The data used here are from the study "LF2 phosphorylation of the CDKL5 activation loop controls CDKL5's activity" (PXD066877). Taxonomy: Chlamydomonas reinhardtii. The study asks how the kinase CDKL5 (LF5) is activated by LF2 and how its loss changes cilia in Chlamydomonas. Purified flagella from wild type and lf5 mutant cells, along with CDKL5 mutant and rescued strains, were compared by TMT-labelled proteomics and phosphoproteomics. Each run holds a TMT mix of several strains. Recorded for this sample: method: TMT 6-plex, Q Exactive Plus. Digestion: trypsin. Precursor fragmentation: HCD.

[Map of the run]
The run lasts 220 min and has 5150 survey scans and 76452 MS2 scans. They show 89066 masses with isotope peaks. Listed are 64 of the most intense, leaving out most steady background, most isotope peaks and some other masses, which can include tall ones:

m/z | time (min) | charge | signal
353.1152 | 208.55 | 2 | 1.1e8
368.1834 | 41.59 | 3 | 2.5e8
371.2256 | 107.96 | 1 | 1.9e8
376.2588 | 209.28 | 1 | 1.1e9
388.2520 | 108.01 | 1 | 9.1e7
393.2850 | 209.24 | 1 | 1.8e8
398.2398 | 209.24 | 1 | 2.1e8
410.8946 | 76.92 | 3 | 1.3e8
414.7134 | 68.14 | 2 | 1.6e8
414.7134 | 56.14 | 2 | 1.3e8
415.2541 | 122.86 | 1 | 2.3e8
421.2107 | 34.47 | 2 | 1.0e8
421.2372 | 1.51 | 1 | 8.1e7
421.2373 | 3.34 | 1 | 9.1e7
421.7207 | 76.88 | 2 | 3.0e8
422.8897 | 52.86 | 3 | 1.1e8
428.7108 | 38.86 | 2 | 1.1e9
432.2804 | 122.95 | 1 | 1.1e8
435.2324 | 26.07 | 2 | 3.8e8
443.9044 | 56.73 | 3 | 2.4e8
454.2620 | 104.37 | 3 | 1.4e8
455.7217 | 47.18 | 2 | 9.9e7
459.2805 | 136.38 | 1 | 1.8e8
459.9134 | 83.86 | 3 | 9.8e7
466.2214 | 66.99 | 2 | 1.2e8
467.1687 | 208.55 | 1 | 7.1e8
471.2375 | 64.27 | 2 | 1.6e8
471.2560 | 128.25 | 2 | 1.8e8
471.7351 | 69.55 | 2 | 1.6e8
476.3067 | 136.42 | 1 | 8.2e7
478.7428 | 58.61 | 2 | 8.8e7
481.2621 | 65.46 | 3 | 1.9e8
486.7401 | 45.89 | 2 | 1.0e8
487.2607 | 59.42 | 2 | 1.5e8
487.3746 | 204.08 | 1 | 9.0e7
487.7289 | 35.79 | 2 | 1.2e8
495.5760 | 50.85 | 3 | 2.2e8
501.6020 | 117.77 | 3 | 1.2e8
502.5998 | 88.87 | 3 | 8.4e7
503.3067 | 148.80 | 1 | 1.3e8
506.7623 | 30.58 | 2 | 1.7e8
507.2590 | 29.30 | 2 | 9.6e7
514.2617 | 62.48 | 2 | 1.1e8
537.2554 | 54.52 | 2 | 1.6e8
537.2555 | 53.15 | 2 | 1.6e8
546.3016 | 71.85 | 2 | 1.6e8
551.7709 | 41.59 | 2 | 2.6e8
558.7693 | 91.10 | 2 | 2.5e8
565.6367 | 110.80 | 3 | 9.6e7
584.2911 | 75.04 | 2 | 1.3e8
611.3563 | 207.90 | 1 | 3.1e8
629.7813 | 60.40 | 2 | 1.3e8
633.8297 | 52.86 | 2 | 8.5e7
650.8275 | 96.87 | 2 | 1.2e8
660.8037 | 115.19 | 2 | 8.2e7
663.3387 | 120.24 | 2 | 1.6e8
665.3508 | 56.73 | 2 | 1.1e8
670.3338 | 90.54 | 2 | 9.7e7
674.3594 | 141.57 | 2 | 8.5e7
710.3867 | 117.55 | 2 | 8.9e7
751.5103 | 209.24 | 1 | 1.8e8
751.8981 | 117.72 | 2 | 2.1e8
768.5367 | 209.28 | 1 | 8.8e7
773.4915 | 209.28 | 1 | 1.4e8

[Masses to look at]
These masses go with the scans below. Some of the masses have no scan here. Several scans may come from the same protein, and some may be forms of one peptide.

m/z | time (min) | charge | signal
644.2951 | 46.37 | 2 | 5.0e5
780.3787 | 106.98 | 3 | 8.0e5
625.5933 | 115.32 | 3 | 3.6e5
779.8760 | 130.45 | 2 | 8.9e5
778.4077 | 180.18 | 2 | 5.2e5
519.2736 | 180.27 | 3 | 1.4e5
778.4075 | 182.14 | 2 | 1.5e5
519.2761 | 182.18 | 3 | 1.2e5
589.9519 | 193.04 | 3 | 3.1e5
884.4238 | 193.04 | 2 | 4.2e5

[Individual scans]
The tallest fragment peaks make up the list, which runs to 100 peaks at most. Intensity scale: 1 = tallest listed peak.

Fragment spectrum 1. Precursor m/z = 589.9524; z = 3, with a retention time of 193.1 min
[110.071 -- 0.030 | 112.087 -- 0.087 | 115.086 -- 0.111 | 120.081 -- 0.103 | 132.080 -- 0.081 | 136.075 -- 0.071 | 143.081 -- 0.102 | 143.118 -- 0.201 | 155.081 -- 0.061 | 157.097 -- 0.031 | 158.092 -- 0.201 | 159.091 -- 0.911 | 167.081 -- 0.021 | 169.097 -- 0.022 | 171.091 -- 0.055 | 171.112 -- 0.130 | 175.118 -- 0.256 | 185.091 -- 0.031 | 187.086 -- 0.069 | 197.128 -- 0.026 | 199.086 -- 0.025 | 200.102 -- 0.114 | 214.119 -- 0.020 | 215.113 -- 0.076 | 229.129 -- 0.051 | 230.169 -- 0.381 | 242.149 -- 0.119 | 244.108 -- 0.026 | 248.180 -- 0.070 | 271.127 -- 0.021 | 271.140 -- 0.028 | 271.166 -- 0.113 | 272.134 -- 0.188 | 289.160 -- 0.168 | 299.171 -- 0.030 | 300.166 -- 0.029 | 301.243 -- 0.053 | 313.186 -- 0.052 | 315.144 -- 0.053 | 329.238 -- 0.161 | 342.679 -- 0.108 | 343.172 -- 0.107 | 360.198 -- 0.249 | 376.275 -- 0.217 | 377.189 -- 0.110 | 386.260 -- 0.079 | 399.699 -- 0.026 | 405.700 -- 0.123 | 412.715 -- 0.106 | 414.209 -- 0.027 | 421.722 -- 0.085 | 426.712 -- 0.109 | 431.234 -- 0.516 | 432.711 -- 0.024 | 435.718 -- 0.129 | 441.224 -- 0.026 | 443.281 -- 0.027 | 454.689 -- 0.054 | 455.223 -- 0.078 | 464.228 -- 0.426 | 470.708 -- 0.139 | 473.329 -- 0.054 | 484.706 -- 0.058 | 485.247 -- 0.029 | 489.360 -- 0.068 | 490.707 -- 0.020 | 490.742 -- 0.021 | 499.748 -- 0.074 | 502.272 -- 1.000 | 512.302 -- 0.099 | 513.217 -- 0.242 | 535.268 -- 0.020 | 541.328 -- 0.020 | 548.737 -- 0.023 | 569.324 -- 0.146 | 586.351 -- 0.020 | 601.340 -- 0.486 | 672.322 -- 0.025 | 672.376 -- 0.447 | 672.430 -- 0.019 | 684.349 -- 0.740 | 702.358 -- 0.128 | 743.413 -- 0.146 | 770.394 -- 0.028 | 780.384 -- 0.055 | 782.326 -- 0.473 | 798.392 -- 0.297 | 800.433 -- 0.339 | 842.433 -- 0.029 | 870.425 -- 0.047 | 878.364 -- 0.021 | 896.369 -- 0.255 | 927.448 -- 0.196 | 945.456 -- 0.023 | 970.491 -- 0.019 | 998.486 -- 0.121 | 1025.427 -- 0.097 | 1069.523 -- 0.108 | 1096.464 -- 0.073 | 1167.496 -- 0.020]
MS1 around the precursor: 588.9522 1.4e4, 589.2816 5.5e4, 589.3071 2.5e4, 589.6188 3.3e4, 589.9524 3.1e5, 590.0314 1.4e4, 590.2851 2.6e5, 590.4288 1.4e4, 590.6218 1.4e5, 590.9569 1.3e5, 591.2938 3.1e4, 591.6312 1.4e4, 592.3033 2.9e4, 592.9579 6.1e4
Fragment annotation:
175.118 → y1
289.160 → y3
360.198 → y4
431.234 → y5
502.272 → y6
601.340 → y7
672.376 → y8
743.413 → y9
800.433 → y10
329.238 → b1
386.260 → b2
443.281 → b3
782.326 → b6
1025.427 → b8
1096.464 → b9
1167.496 → b10
158.092 → y1-NH3
215.113 → y2-NH3
272.134 → y3-NH3
343.172 → y4-NH3
414.209 → y5-NH3
485.247 → y6-NH3
512.302 → b4-H3PO4
569.324 → b5-H3PO4
684.349 → b6-H3PO4
870.425 → b7-H3PO4
927.448 → b8-H3PO4
998.486 → b9-H3PO4
1069.523 → b10-H3PO4
301.243 → a1
115.086 → internal AA-CO
143.081 → internal AA
143.118 → internal AV-CO
171.112 → internal AV
200.102 → internal GAA
214.119 → internal AAA
242.149 → internal AAV
244.108 → internal WG
271.140 → internal AAAG
299.171 → internal GAAV
313.186 → internal AAVA
315.144 → internal WGA
112.087 → R-NH3 immonium
159.091 → W immonium
230.169 → intact tag
ID: (tmt)-VGGS(ph)GDWGAAVAAAGGR (99%)
Source protein: Uncharacterized protein (CHLRE_17g720800v5, A0A2K3CQC1)

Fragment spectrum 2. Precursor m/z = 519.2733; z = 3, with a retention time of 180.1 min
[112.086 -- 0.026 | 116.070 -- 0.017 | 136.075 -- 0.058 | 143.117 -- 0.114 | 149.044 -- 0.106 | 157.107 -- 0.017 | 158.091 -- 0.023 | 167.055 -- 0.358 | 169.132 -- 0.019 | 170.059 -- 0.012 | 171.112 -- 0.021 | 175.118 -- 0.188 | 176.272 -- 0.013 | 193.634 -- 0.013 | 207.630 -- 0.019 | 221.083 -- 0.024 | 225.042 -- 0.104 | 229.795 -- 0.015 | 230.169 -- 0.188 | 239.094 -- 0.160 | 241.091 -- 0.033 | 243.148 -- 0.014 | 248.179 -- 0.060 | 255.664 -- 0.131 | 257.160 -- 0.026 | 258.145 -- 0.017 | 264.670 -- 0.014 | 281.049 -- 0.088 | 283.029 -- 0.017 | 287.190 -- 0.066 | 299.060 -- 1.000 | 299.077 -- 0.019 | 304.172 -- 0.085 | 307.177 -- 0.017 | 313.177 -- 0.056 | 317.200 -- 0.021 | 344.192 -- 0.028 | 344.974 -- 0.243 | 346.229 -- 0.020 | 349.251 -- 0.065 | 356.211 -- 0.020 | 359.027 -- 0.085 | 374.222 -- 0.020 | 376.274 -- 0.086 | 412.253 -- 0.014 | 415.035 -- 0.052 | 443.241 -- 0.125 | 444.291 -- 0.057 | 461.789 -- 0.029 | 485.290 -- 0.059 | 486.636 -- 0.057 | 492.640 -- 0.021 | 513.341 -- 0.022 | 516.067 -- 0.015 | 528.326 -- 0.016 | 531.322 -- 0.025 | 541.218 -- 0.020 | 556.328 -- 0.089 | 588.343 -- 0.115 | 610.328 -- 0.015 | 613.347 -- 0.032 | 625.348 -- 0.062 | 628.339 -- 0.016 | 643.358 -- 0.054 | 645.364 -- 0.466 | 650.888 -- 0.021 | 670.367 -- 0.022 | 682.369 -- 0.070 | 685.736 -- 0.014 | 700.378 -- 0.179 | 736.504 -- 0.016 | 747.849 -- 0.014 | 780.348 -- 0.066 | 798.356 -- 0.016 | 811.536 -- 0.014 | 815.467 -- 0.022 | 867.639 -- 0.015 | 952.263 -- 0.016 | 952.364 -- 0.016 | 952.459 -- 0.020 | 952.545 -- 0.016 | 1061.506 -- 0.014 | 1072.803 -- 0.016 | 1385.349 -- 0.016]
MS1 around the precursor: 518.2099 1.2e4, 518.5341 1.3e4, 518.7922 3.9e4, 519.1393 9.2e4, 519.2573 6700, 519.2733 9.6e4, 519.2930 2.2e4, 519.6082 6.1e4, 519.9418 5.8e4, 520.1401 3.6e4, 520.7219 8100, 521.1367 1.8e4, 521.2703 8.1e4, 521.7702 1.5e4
Fragment annotation:
175.118 → y1
444.291 → y4
531.322 → y5
588.343 → y6
645.364 → y7
815.467 → y9
287.190 → b1
374.222 → b2
541.218 → b3
798.356 → b6
157.107 → y1-H2O
158.091 → y1-NH3
257.160 → y2-NH3
628.339 → y7-NH3
356.211 → b2-H2O
443.241 → b3-H3PO4
556.328 → b4-H3PO4
643.358 → b5-H3PO4
700.378 → b6-H3PO4
780.348 → b6-H2O
346.229 → a2
258.145 → internal LSG
112.086 → R-NH3 immonium
230.169 → intact tag
ID: (tmt)-GSS(ph)LSGLGGSGLVR (95%)
Source protein: Uncharacterized protein (CHLRE_17g720800v5, A0A2K3CQC1)

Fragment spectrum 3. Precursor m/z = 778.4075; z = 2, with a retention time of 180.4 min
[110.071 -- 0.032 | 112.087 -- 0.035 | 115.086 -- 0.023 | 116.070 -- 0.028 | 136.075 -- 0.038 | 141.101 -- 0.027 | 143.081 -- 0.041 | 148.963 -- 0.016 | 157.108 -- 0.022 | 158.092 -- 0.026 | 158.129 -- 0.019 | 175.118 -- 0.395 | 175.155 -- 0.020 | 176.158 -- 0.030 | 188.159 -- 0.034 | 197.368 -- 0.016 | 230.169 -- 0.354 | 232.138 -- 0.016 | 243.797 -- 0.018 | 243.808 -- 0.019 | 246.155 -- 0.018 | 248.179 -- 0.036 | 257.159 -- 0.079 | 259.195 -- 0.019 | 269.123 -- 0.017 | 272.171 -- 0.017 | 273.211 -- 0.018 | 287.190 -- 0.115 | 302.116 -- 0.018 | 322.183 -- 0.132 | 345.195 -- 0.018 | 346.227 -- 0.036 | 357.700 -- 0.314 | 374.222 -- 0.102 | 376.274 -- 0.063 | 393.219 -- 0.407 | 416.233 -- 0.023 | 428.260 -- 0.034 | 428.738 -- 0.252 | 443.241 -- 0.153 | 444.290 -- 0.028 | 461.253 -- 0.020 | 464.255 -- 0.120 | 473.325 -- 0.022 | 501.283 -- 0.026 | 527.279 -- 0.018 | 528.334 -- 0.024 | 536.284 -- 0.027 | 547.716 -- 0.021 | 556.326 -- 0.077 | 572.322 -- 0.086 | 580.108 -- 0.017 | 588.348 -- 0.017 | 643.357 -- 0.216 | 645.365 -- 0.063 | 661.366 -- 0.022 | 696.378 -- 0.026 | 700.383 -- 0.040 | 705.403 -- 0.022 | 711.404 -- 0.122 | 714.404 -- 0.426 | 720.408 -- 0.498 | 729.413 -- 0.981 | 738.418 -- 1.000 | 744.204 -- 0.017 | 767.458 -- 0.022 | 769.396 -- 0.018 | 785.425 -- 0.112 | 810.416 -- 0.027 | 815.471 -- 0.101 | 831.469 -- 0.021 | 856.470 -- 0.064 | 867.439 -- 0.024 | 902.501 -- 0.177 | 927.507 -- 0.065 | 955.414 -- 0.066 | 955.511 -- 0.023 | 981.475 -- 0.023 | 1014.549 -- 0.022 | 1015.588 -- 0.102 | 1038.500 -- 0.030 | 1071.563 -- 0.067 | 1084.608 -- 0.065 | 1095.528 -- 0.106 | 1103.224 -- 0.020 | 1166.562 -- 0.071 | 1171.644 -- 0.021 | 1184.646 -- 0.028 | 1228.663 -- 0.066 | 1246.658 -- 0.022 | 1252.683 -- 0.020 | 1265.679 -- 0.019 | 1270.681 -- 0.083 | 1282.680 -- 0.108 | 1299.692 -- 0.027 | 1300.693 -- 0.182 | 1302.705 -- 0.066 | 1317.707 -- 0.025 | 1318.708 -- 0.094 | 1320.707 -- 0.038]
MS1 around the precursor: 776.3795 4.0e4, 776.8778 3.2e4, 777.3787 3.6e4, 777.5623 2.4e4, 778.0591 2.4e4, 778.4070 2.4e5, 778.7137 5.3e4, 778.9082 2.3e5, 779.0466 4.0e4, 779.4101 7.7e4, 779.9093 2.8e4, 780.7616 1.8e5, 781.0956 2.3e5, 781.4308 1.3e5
Same neutral mass as scan 2, in a different charge state and at about the same time. The peaks in common include that scan's b1, b2, y1, y4, y6, y7 and y9.
Fragment annotation:
175.118 → y1
444.290 → y4
588.348 → y6
645.365 → y7
815.471 → y9
902.501 → y10
1015.588 → y11
287.190 → b1
374.222 → b2
157.108 → y1-H2O
158.092 → y1-NH3
257.159 → y2-NH3
1084.608 → y12-H3PO4
1171.644 → y13-H3PO4
443.241 → b3-H3PO4
556.326 → b4-H3PO4
643.357 → b5-H3PO4
700.383 → b6-H3PO4
927.507 → b9-H3PO4
1071.563 → b11-H3PO4
1184.646 → b12-H3PO4
259.195 → a1
346.227 → a2
729.413 → p-H3PO4++
769.396 → p-H2O++
112.087 → R-NH3 immonium
230.169 → intact tag
ID: (tmt)-GSS(ph)LSGLGGSGLVR (98%)
Source protein: Uncharacterized protein (CHLRE_17g720800v5, A0A2K3CQC1)

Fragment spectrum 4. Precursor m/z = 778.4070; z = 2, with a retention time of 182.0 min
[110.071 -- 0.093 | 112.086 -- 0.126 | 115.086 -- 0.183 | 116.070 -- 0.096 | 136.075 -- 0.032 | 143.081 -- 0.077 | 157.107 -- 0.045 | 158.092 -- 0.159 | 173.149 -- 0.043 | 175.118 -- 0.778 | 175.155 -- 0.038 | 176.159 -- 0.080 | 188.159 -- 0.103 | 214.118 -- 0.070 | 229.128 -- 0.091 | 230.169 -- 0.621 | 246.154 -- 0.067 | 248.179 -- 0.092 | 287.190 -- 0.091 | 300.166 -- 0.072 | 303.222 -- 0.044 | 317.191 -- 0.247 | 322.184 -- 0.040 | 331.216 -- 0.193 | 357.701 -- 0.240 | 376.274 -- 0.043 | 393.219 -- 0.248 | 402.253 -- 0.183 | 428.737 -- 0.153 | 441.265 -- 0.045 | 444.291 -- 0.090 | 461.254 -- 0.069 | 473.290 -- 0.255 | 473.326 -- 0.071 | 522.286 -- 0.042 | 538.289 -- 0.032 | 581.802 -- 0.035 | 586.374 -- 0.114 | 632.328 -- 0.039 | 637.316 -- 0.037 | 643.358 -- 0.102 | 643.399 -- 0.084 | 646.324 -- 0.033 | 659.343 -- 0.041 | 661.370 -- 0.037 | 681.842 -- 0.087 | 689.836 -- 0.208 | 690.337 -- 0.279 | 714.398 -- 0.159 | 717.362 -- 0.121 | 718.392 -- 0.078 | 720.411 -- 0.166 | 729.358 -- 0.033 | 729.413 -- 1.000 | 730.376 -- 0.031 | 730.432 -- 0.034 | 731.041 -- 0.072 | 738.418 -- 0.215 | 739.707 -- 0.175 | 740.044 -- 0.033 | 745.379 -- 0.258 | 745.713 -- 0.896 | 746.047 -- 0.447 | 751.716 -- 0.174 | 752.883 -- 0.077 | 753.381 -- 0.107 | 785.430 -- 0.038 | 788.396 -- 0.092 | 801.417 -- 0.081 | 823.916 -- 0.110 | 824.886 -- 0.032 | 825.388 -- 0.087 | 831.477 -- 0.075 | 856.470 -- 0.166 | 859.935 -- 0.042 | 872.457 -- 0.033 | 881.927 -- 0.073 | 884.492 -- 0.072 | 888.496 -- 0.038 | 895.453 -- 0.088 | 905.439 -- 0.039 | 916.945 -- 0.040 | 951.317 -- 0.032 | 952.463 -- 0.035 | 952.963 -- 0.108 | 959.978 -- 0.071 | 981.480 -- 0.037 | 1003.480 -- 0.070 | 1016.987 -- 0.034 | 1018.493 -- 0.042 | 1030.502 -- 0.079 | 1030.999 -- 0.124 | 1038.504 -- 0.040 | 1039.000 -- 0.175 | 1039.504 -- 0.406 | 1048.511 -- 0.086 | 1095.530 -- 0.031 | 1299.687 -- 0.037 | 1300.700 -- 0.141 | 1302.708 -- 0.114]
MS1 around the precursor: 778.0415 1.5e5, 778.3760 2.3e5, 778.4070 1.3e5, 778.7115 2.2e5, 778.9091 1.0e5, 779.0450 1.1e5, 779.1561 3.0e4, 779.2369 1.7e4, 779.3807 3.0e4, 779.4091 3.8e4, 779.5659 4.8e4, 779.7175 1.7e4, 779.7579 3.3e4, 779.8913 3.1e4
Same precursor as scan 3, but 2 min later. A modification may sit on another residue here, which would move the fragments between the two sites. The peaks in common include scan 3's b1, y1 and y4.
Fragment annotation:
175.118 → y1
444.291 → y4
287.190 → b1
461.254 → b3
661.370 → b5
718.392 → b6
831.477 → b7
888.496 → b8
157.107 → y1-H2O
158.092 → y1-NH3
884.492 → y10-H3PO4
643.358 → b5-H2O
729.413 → p-H3PO4++
112.086 → R-NH3 immonium
230.169 → intact tag
ID: (tmt)-GSSLSGLGGS(ph)GLVR (99%)
Source protein: Uncharacterized protein (CHLRE_17g720800v5, A0A2K3CQC1)

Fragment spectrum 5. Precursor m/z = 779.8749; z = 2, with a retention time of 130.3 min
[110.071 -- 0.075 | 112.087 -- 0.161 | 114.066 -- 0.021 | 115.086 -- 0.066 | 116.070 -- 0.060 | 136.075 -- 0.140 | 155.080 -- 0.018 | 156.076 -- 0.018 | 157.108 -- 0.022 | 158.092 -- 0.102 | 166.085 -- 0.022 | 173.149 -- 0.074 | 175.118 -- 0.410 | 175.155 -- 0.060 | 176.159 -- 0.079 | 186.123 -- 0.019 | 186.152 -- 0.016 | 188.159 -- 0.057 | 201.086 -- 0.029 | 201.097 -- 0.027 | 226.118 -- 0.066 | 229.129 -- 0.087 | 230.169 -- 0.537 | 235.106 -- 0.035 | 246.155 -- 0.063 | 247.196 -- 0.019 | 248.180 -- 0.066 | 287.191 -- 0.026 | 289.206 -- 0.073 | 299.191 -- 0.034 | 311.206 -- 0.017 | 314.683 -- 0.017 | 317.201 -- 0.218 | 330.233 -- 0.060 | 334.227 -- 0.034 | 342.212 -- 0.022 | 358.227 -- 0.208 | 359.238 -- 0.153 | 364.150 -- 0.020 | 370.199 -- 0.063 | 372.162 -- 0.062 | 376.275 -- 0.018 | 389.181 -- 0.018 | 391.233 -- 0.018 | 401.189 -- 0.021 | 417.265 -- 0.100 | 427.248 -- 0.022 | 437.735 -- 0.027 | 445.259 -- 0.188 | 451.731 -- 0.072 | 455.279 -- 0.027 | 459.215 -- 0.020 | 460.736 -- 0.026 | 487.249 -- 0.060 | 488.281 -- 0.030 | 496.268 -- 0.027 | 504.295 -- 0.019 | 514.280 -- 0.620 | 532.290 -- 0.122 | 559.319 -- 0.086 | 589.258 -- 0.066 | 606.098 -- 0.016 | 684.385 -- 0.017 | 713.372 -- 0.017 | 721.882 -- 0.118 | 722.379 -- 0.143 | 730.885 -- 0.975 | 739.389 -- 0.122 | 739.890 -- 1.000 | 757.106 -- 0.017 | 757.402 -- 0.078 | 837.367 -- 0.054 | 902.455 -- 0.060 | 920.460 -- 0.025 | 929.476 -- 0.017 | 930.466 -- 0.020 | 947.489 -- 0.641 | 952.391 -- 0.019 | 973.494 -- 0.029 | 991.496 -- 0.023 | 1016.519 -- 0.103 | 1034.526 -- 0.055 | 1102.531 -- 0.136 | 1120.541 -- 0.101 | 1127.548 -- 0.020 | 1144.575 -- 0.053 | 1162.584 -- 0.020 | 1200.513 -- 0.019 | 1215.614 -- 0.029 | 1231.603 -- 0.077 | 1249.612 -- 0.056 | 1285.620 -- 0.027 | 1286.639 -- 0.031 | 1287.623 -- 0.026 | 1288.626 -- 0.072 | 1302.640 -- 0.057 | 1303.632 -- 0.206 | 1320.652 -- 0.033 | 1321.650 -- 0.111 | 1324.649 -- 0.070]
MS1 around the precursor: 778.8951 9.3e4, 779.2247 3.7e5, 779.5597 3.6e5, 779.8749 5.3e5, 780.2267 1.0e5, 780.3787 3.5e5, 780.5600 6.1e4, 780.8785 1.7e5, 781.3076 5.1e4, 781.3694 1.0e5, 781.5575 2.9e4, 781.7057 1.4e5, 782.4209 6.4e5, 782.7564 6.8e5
Fragment annotation:
175.118 → y1
246.155 → y2
359.238 → y3
488.281 → y4
559.319 → y5
722.379 → y6
947.489 → y8
317.201 → b1
445.259 → b2
837.367 → b5
1200.513 → b8
157.108 → y1-H2O
158.092 → y1-NH3
229.129 → y2-NH3
342.212 → y3-NH3
929.476 → y8-H2O
930.466 → y8-NH3
1016.519 → y9-H3PO4
1144.575 → y10-H3PO4
427.248 → b2-H2O
514.280 → b3-H3PO4
739.389 → b5-H3PO4
902.455 → b6-H3PO4
973.494 → b7-H3PO4
1102.531 → b8-H3PO4
1215.614 → b9-H3PO4
289.206 → a1
417.265 → a2
730.885 → p-H3PO4++
201.086 → internal AE
226.118 → internal PQ
235.106 → internal YA
364.150 → internal YAE
389.181 → internal PQY
589.258 → internal PQYAE
112.087 → R-NH3 immonium
136.075 → Y immonium
230.169 → intact tag
ID: (tmt)-SQS(ph)PQYAEIAR (99%)
Source protein: Uncharacterized protein (CHLRE_17g720800v5, A0A2K3CQC1)

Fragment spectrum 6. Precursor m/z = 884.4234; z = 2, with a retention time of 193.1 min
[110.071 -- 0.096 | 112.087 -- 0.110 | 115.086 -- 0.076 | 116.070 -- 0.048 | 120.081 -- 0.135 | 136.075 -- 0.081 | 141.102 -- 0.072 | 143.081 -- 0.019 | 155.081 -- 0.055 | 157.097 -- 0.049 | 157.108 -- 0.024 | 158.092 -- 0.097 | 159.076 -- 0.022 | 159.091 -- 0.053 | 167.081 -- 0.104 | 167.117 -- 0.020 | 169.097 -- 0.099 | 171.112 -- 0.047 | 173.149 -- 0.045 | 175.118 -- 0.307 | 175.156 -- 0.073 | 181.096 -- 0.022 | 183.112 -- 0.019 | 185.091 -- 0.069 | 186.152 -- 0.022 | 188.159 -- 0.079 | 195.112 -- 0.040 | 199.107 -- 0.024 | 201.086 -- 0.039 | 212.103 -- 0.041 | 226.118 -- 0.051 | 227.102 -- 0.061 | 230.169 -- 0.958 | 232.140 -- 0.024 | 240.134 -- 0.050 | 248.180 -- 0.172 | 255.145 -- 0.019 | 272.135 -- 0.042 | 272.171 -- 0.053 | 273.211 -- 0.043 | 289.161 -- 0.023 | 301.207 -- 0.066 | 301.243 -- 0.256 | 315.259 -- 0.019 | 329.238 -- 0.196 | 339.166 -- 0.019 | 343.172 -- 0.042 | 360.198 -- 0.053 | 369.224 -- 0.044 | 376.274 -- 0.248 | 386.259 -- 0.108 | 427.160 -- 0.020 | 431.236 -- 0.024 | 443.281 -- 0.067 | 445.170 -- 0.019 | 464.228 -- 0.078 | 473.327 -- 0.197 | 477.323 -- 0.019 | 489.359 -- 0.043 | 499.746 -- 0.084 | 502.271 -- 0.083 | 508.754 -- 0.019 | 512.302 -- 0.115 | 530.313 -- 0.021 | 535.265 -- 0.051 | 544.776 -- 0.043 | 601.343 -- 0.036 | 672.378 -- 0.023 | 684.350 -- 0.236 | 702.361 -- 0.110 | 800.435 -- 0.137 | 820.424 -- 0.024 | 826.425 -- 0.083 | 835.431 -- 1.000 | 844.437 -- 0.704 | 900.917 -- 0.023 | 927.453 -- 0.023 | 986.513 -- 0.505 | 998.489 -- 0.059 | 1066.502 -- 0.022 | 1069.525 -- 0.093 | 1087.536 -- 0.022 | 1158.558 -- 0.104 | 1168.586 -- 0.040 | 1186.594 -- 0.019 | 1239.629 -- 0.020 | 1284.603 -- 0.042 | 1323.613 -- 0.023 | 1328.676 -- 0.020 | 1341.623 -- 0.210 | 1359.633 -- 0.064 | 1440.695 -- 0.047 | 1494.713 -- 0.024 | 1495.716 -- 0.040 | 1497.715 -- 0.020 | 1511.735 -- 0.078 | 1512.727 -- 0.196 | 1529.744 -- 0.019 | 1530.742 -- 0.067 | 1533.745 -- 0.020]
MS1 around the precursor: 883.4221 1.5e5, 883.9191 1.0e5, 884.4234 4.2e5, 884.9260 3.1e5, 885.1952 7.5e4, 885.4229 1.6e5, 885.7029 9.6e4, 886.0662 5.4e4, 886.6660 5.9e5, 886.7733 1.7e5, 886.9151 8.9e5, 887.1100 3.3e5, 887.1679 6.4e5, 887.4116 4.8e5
The same neutral mass as scan 1, in a different charge state and at about the same time. Recurring here: scan 1's y1, y3, y4, y5, y6, y7, y8 and y10.
Fragment annotation:
175.118 → y1
232.140 → y2
289.161 → y3
360.198 → y4
431.236 → y5
502.271 → y6
601.343 → y7
672.378 → y8
800.435 → y10
986.513 → y11
1158.558 → y13
329.238 → b1
386.259 → b2
443.281 → b3
157.108 → y1-H2O
158.092 → y1-NH3
272.135 → y3-NH3
343.172 → y4-NH3
1284.603 → y15-H3PO4
1341.623 → y16-H3PO4
512.302 → b4-H3PO4
684.350 → b6-H3PO4
927.453 → b8-H3PO4
998.489 → b9-H3PO4
1069.525 → b10-H3PO4
1168.586 → b11-H3PO4
1239.629 → b12-H3PO4
301.243 → a1
835.431 → p-H3PO4++
115.086 → internal AA-CO
143.081 → internal AA
171.112 → internal AV
112.087 → R-NH3 immonium
159.091 → W immonium
230.169 → intact tag
ID: (tmt)-VGGS(ph)GDWGAAVAAAGGR (99%)
Source protein: Uncharacterized protein (CHLRE_17g720800v5, A0A2K3CQC1)

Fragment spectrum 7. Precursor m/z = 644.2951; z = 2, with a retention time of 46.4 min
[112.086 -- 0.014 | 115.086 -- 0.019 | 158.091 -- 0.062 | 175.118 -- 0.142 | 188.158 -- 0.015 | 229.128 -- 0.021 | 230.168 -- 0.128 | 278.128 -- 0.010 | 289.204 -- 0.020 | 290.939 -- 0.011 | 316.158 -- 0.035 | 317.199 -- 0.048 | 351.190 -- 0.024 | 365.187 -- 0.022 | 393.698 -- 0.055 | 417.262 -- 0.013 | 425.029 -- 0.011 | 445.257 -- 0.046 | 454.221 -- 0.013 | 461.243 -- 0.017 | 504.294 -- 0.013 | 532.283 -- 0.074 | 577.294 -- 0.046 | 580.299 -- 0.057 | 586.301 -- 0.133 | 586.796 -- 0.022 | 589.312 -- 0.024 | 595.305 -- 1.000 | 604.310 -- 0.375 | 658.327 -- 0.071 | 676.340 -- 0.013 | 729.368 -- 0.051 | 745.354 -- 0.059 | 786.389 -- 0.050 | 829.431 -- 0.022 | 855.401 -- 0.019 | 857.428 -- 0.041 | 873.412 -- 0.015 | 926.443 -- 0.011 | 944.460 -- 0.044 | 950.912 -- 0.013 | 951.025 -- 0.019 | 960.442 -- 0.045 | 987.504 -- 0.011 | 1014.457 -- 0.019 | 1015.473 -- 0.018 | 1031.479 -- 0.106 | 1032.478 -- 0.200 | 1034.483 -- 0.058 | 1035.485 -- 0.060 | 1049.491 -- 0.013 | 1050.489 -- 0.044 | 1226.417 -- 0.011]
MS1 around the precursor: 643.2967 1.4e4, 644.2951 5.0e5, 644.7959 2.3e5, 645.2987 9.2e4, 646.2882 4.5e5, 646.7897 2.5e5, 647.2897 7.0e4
Fragment annotation:
175.118 → y1
461.243 → y5
317.199 → b1
445.257 → b2
532.283 → b3
589.312 → b4
158.091 → y1-NH3
229.128 → y2-NH3
316.158 → y3-NH3
745.354 → y9-H3PO4
873.412 → y10-H3PO4
658.327 → b5-H3PO4
729.368 → b6-H3PO4
786.389 → b7-H3PO4
857.428 → b8-H3PO4
944.460 → b9-H3PO4
289.204 → a1
417.262 → a2
504.294 → a3
595.305 → p-H3PO4++
112.086 → R-NH3 immonium
230.168 → intact tag
ID: (tmt)-SQSGS(ph)AGASAR (65%); (tmt)-SQS(ph)GSAGASAR (20%)
Source protein: Uncharacterized protein (CHLRE_17g720800v5, A0A2K3CQC1)

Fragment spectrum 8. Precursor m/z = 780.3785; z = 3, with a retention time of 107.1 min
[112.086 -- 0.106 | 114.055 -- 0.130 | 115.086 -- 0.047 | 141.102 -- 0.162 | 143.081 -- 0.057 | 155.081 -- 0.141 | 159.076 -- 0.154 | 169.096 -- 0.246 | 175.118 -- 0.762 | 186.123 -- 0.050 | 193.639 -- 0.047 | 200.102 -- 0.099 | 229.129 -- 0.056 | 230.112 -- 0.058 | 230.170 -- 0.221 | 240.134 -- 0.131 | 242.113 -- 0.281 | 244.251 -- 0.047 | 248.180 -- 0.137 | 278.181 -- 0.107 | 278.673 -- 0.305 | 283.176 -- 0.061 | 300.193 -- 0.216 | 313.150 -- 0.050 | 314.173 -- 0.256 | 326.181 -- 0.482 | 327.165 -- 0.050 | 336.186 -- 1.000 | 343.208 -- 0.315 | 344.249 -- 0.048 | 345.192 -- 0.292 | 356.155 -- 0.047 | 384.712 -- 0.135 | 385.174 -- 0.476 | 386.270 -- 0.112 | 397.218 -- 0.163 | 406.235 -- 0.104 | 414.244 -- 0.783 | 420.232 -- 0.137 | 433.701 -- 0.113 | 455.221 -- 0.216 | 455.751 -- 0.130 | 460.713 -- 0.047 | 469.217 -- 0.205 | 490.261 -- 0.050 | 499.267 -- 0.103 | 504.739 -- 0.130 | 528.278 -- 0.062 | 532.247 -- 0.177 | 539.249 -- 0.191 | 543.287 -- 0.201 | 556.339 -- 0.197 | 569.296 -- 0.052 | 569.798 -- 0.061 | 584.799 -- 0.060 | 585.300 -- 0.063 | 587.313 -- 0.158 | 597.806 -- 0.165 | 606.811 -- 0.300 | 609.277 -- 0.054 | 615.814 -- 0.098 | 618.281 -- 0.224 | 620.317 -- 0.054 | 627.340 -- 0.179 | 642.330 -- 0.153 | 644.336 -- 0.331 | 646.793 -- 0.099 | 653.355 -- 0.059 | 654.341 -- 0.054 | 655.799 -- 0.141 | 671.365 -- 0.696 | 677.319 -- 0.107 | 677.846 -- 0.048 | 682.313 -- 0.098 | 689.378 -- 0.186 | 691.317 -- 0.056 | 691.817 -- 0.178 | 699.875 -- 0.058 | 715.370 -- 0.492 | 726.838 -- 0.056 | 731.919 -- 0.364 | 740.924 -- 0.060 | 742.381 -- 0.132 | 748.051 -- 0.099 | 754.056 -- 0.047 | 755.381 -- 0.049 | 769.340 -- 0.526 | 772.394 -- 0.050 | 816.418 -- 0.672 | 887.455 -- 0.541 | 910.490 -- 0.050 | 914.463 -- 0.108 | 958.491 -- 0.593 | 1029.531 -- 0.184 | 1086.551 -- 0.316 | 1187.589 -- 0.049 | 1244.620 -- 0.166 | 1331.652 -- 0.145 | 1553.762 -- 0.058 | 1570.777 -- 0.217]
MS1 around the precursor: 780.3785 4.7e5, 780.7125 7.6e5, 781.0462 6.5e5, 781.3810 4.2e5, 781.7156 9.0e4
Fragment annotation:
175.118 → y1
343.208 → y3
414.244 → y4
543.287 → y5
644.336 → y6
715.370 → y7
816.418 → y8
887.455 → y9
958.491 → y10
1029.531 → y11
1086.551 → y12
1187.589 → y13
1244.620 → y14
1331.652 → y15
1570.777 → y18
386.270 → b1
193.639 → b1++
769.340 → b4
385.174 → b4++
433.701 → b5++
469.217 → b6++
504.739 → b7++
655.799 → b11++
691.317 → b12++
726.838 → b13++
229.129 → y2-NH3
326.181 → y3-NH3
397.218 → y4-NH3
585.300 → y13-H2O++
1553.762 → y18-NH3
556.339 → b3-H3PO4
278.673 → b3-H3PO4++
671.365 → b4-H3PO4
336.186 → b4-H3PO4++
384.712 → b5-H3PO4++
420.232 → b6-H3PO4++
910.490 → b7-H3PO4
455.751 → b7-H3PO4++
499.267 → b8-H3PO4++
539.249 → b8-H2O++
618.281 → b10-H2O++
606.811 → b11-H3PO4++
646.793 → b11-H2O++
642.330 → b12-H3PO4++
682.313 → b12-H2O++
677.846 → b13-H3PO4++
115.086 → internal AA-CO
141.102 → internal PA-CO
143.081 → internal AA
159.076 → internal AS
169.096 → internal PA
200.102 → internal GAA
230.112 → internal AAS
240.134 → internal PAA
327.165 → internal PAAS
112.086 → R-NH3 immonium
230.170 → intact tag
ID: (tmt)-RT(ph)SDPAASGTGAAATATEAPAR (55%); (tmt)-RTS(ph)DPAASGTGAAATATEAPAR (45%)
Source protein: Fibrous sheath-interacting protein 1 (CHLRE_17g747897v5, A0A2K3CSA0)

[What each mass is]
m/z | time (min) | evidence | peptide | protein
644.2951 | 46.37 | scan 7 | (tmt)-SQSGS(ph)AGASAR (site uncertain) | Uncharacterized protein (A0A2K3CQC1)
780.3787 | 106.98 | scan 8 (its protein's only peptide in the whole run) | (tmt)-RT(ph)SDPAASGTGAAATATEAPAR (site uncertain) | Fibrous sheath-interacting protein 1 (A0A2K3CSA0) (rests on one peptide)
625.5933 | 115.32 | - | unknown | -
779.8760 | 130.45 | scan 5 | (tmt)-SQS(ph)PQYAEIAR | Uncharacterized protein (A0A2K3CQC1)
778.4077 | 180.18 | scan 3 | (tmt)-GSS(ph)LSGLGGSGLVR | Uncharacterized protein (A0A2K3CQC1)
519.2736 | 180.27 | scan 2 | (tmt)-GSS(ph)LSGLGGSGLVR | Uncharacterized protein (A0A2K3CQC1)
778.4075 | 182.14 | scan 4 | (tmt)-GSSLSGLGGS(ph)GLVR | Uncharacterized protein (A0A2K3CQC1)
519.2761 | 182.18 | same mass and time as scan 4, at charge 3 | (tmt)-GSSLSGLGGS(ph)GLVR | Uncharacterized protein (A0A2K3CQC1)
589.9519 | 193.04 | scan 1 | (tmt)-VGGS(ph)GDWGAAVAAAGGR | Uncharacterized protein (A0A2K3CQC1)
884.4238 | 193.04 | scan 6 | (tmt)-VGGS(ph)GDWGAAVAAAGGR | Uncharacterized protein (A0A2K3CQC1)

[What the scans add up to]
- Scans 1, 2, 3, 4, 5, 6 and 7: 4 peptides of Uncharacterized protein (CHLRE_17g720800v5, A0A2K3CQC1). These scans cover residues 422-438, 782-792, 985-995 and 1002-1015 of its 1015 residues.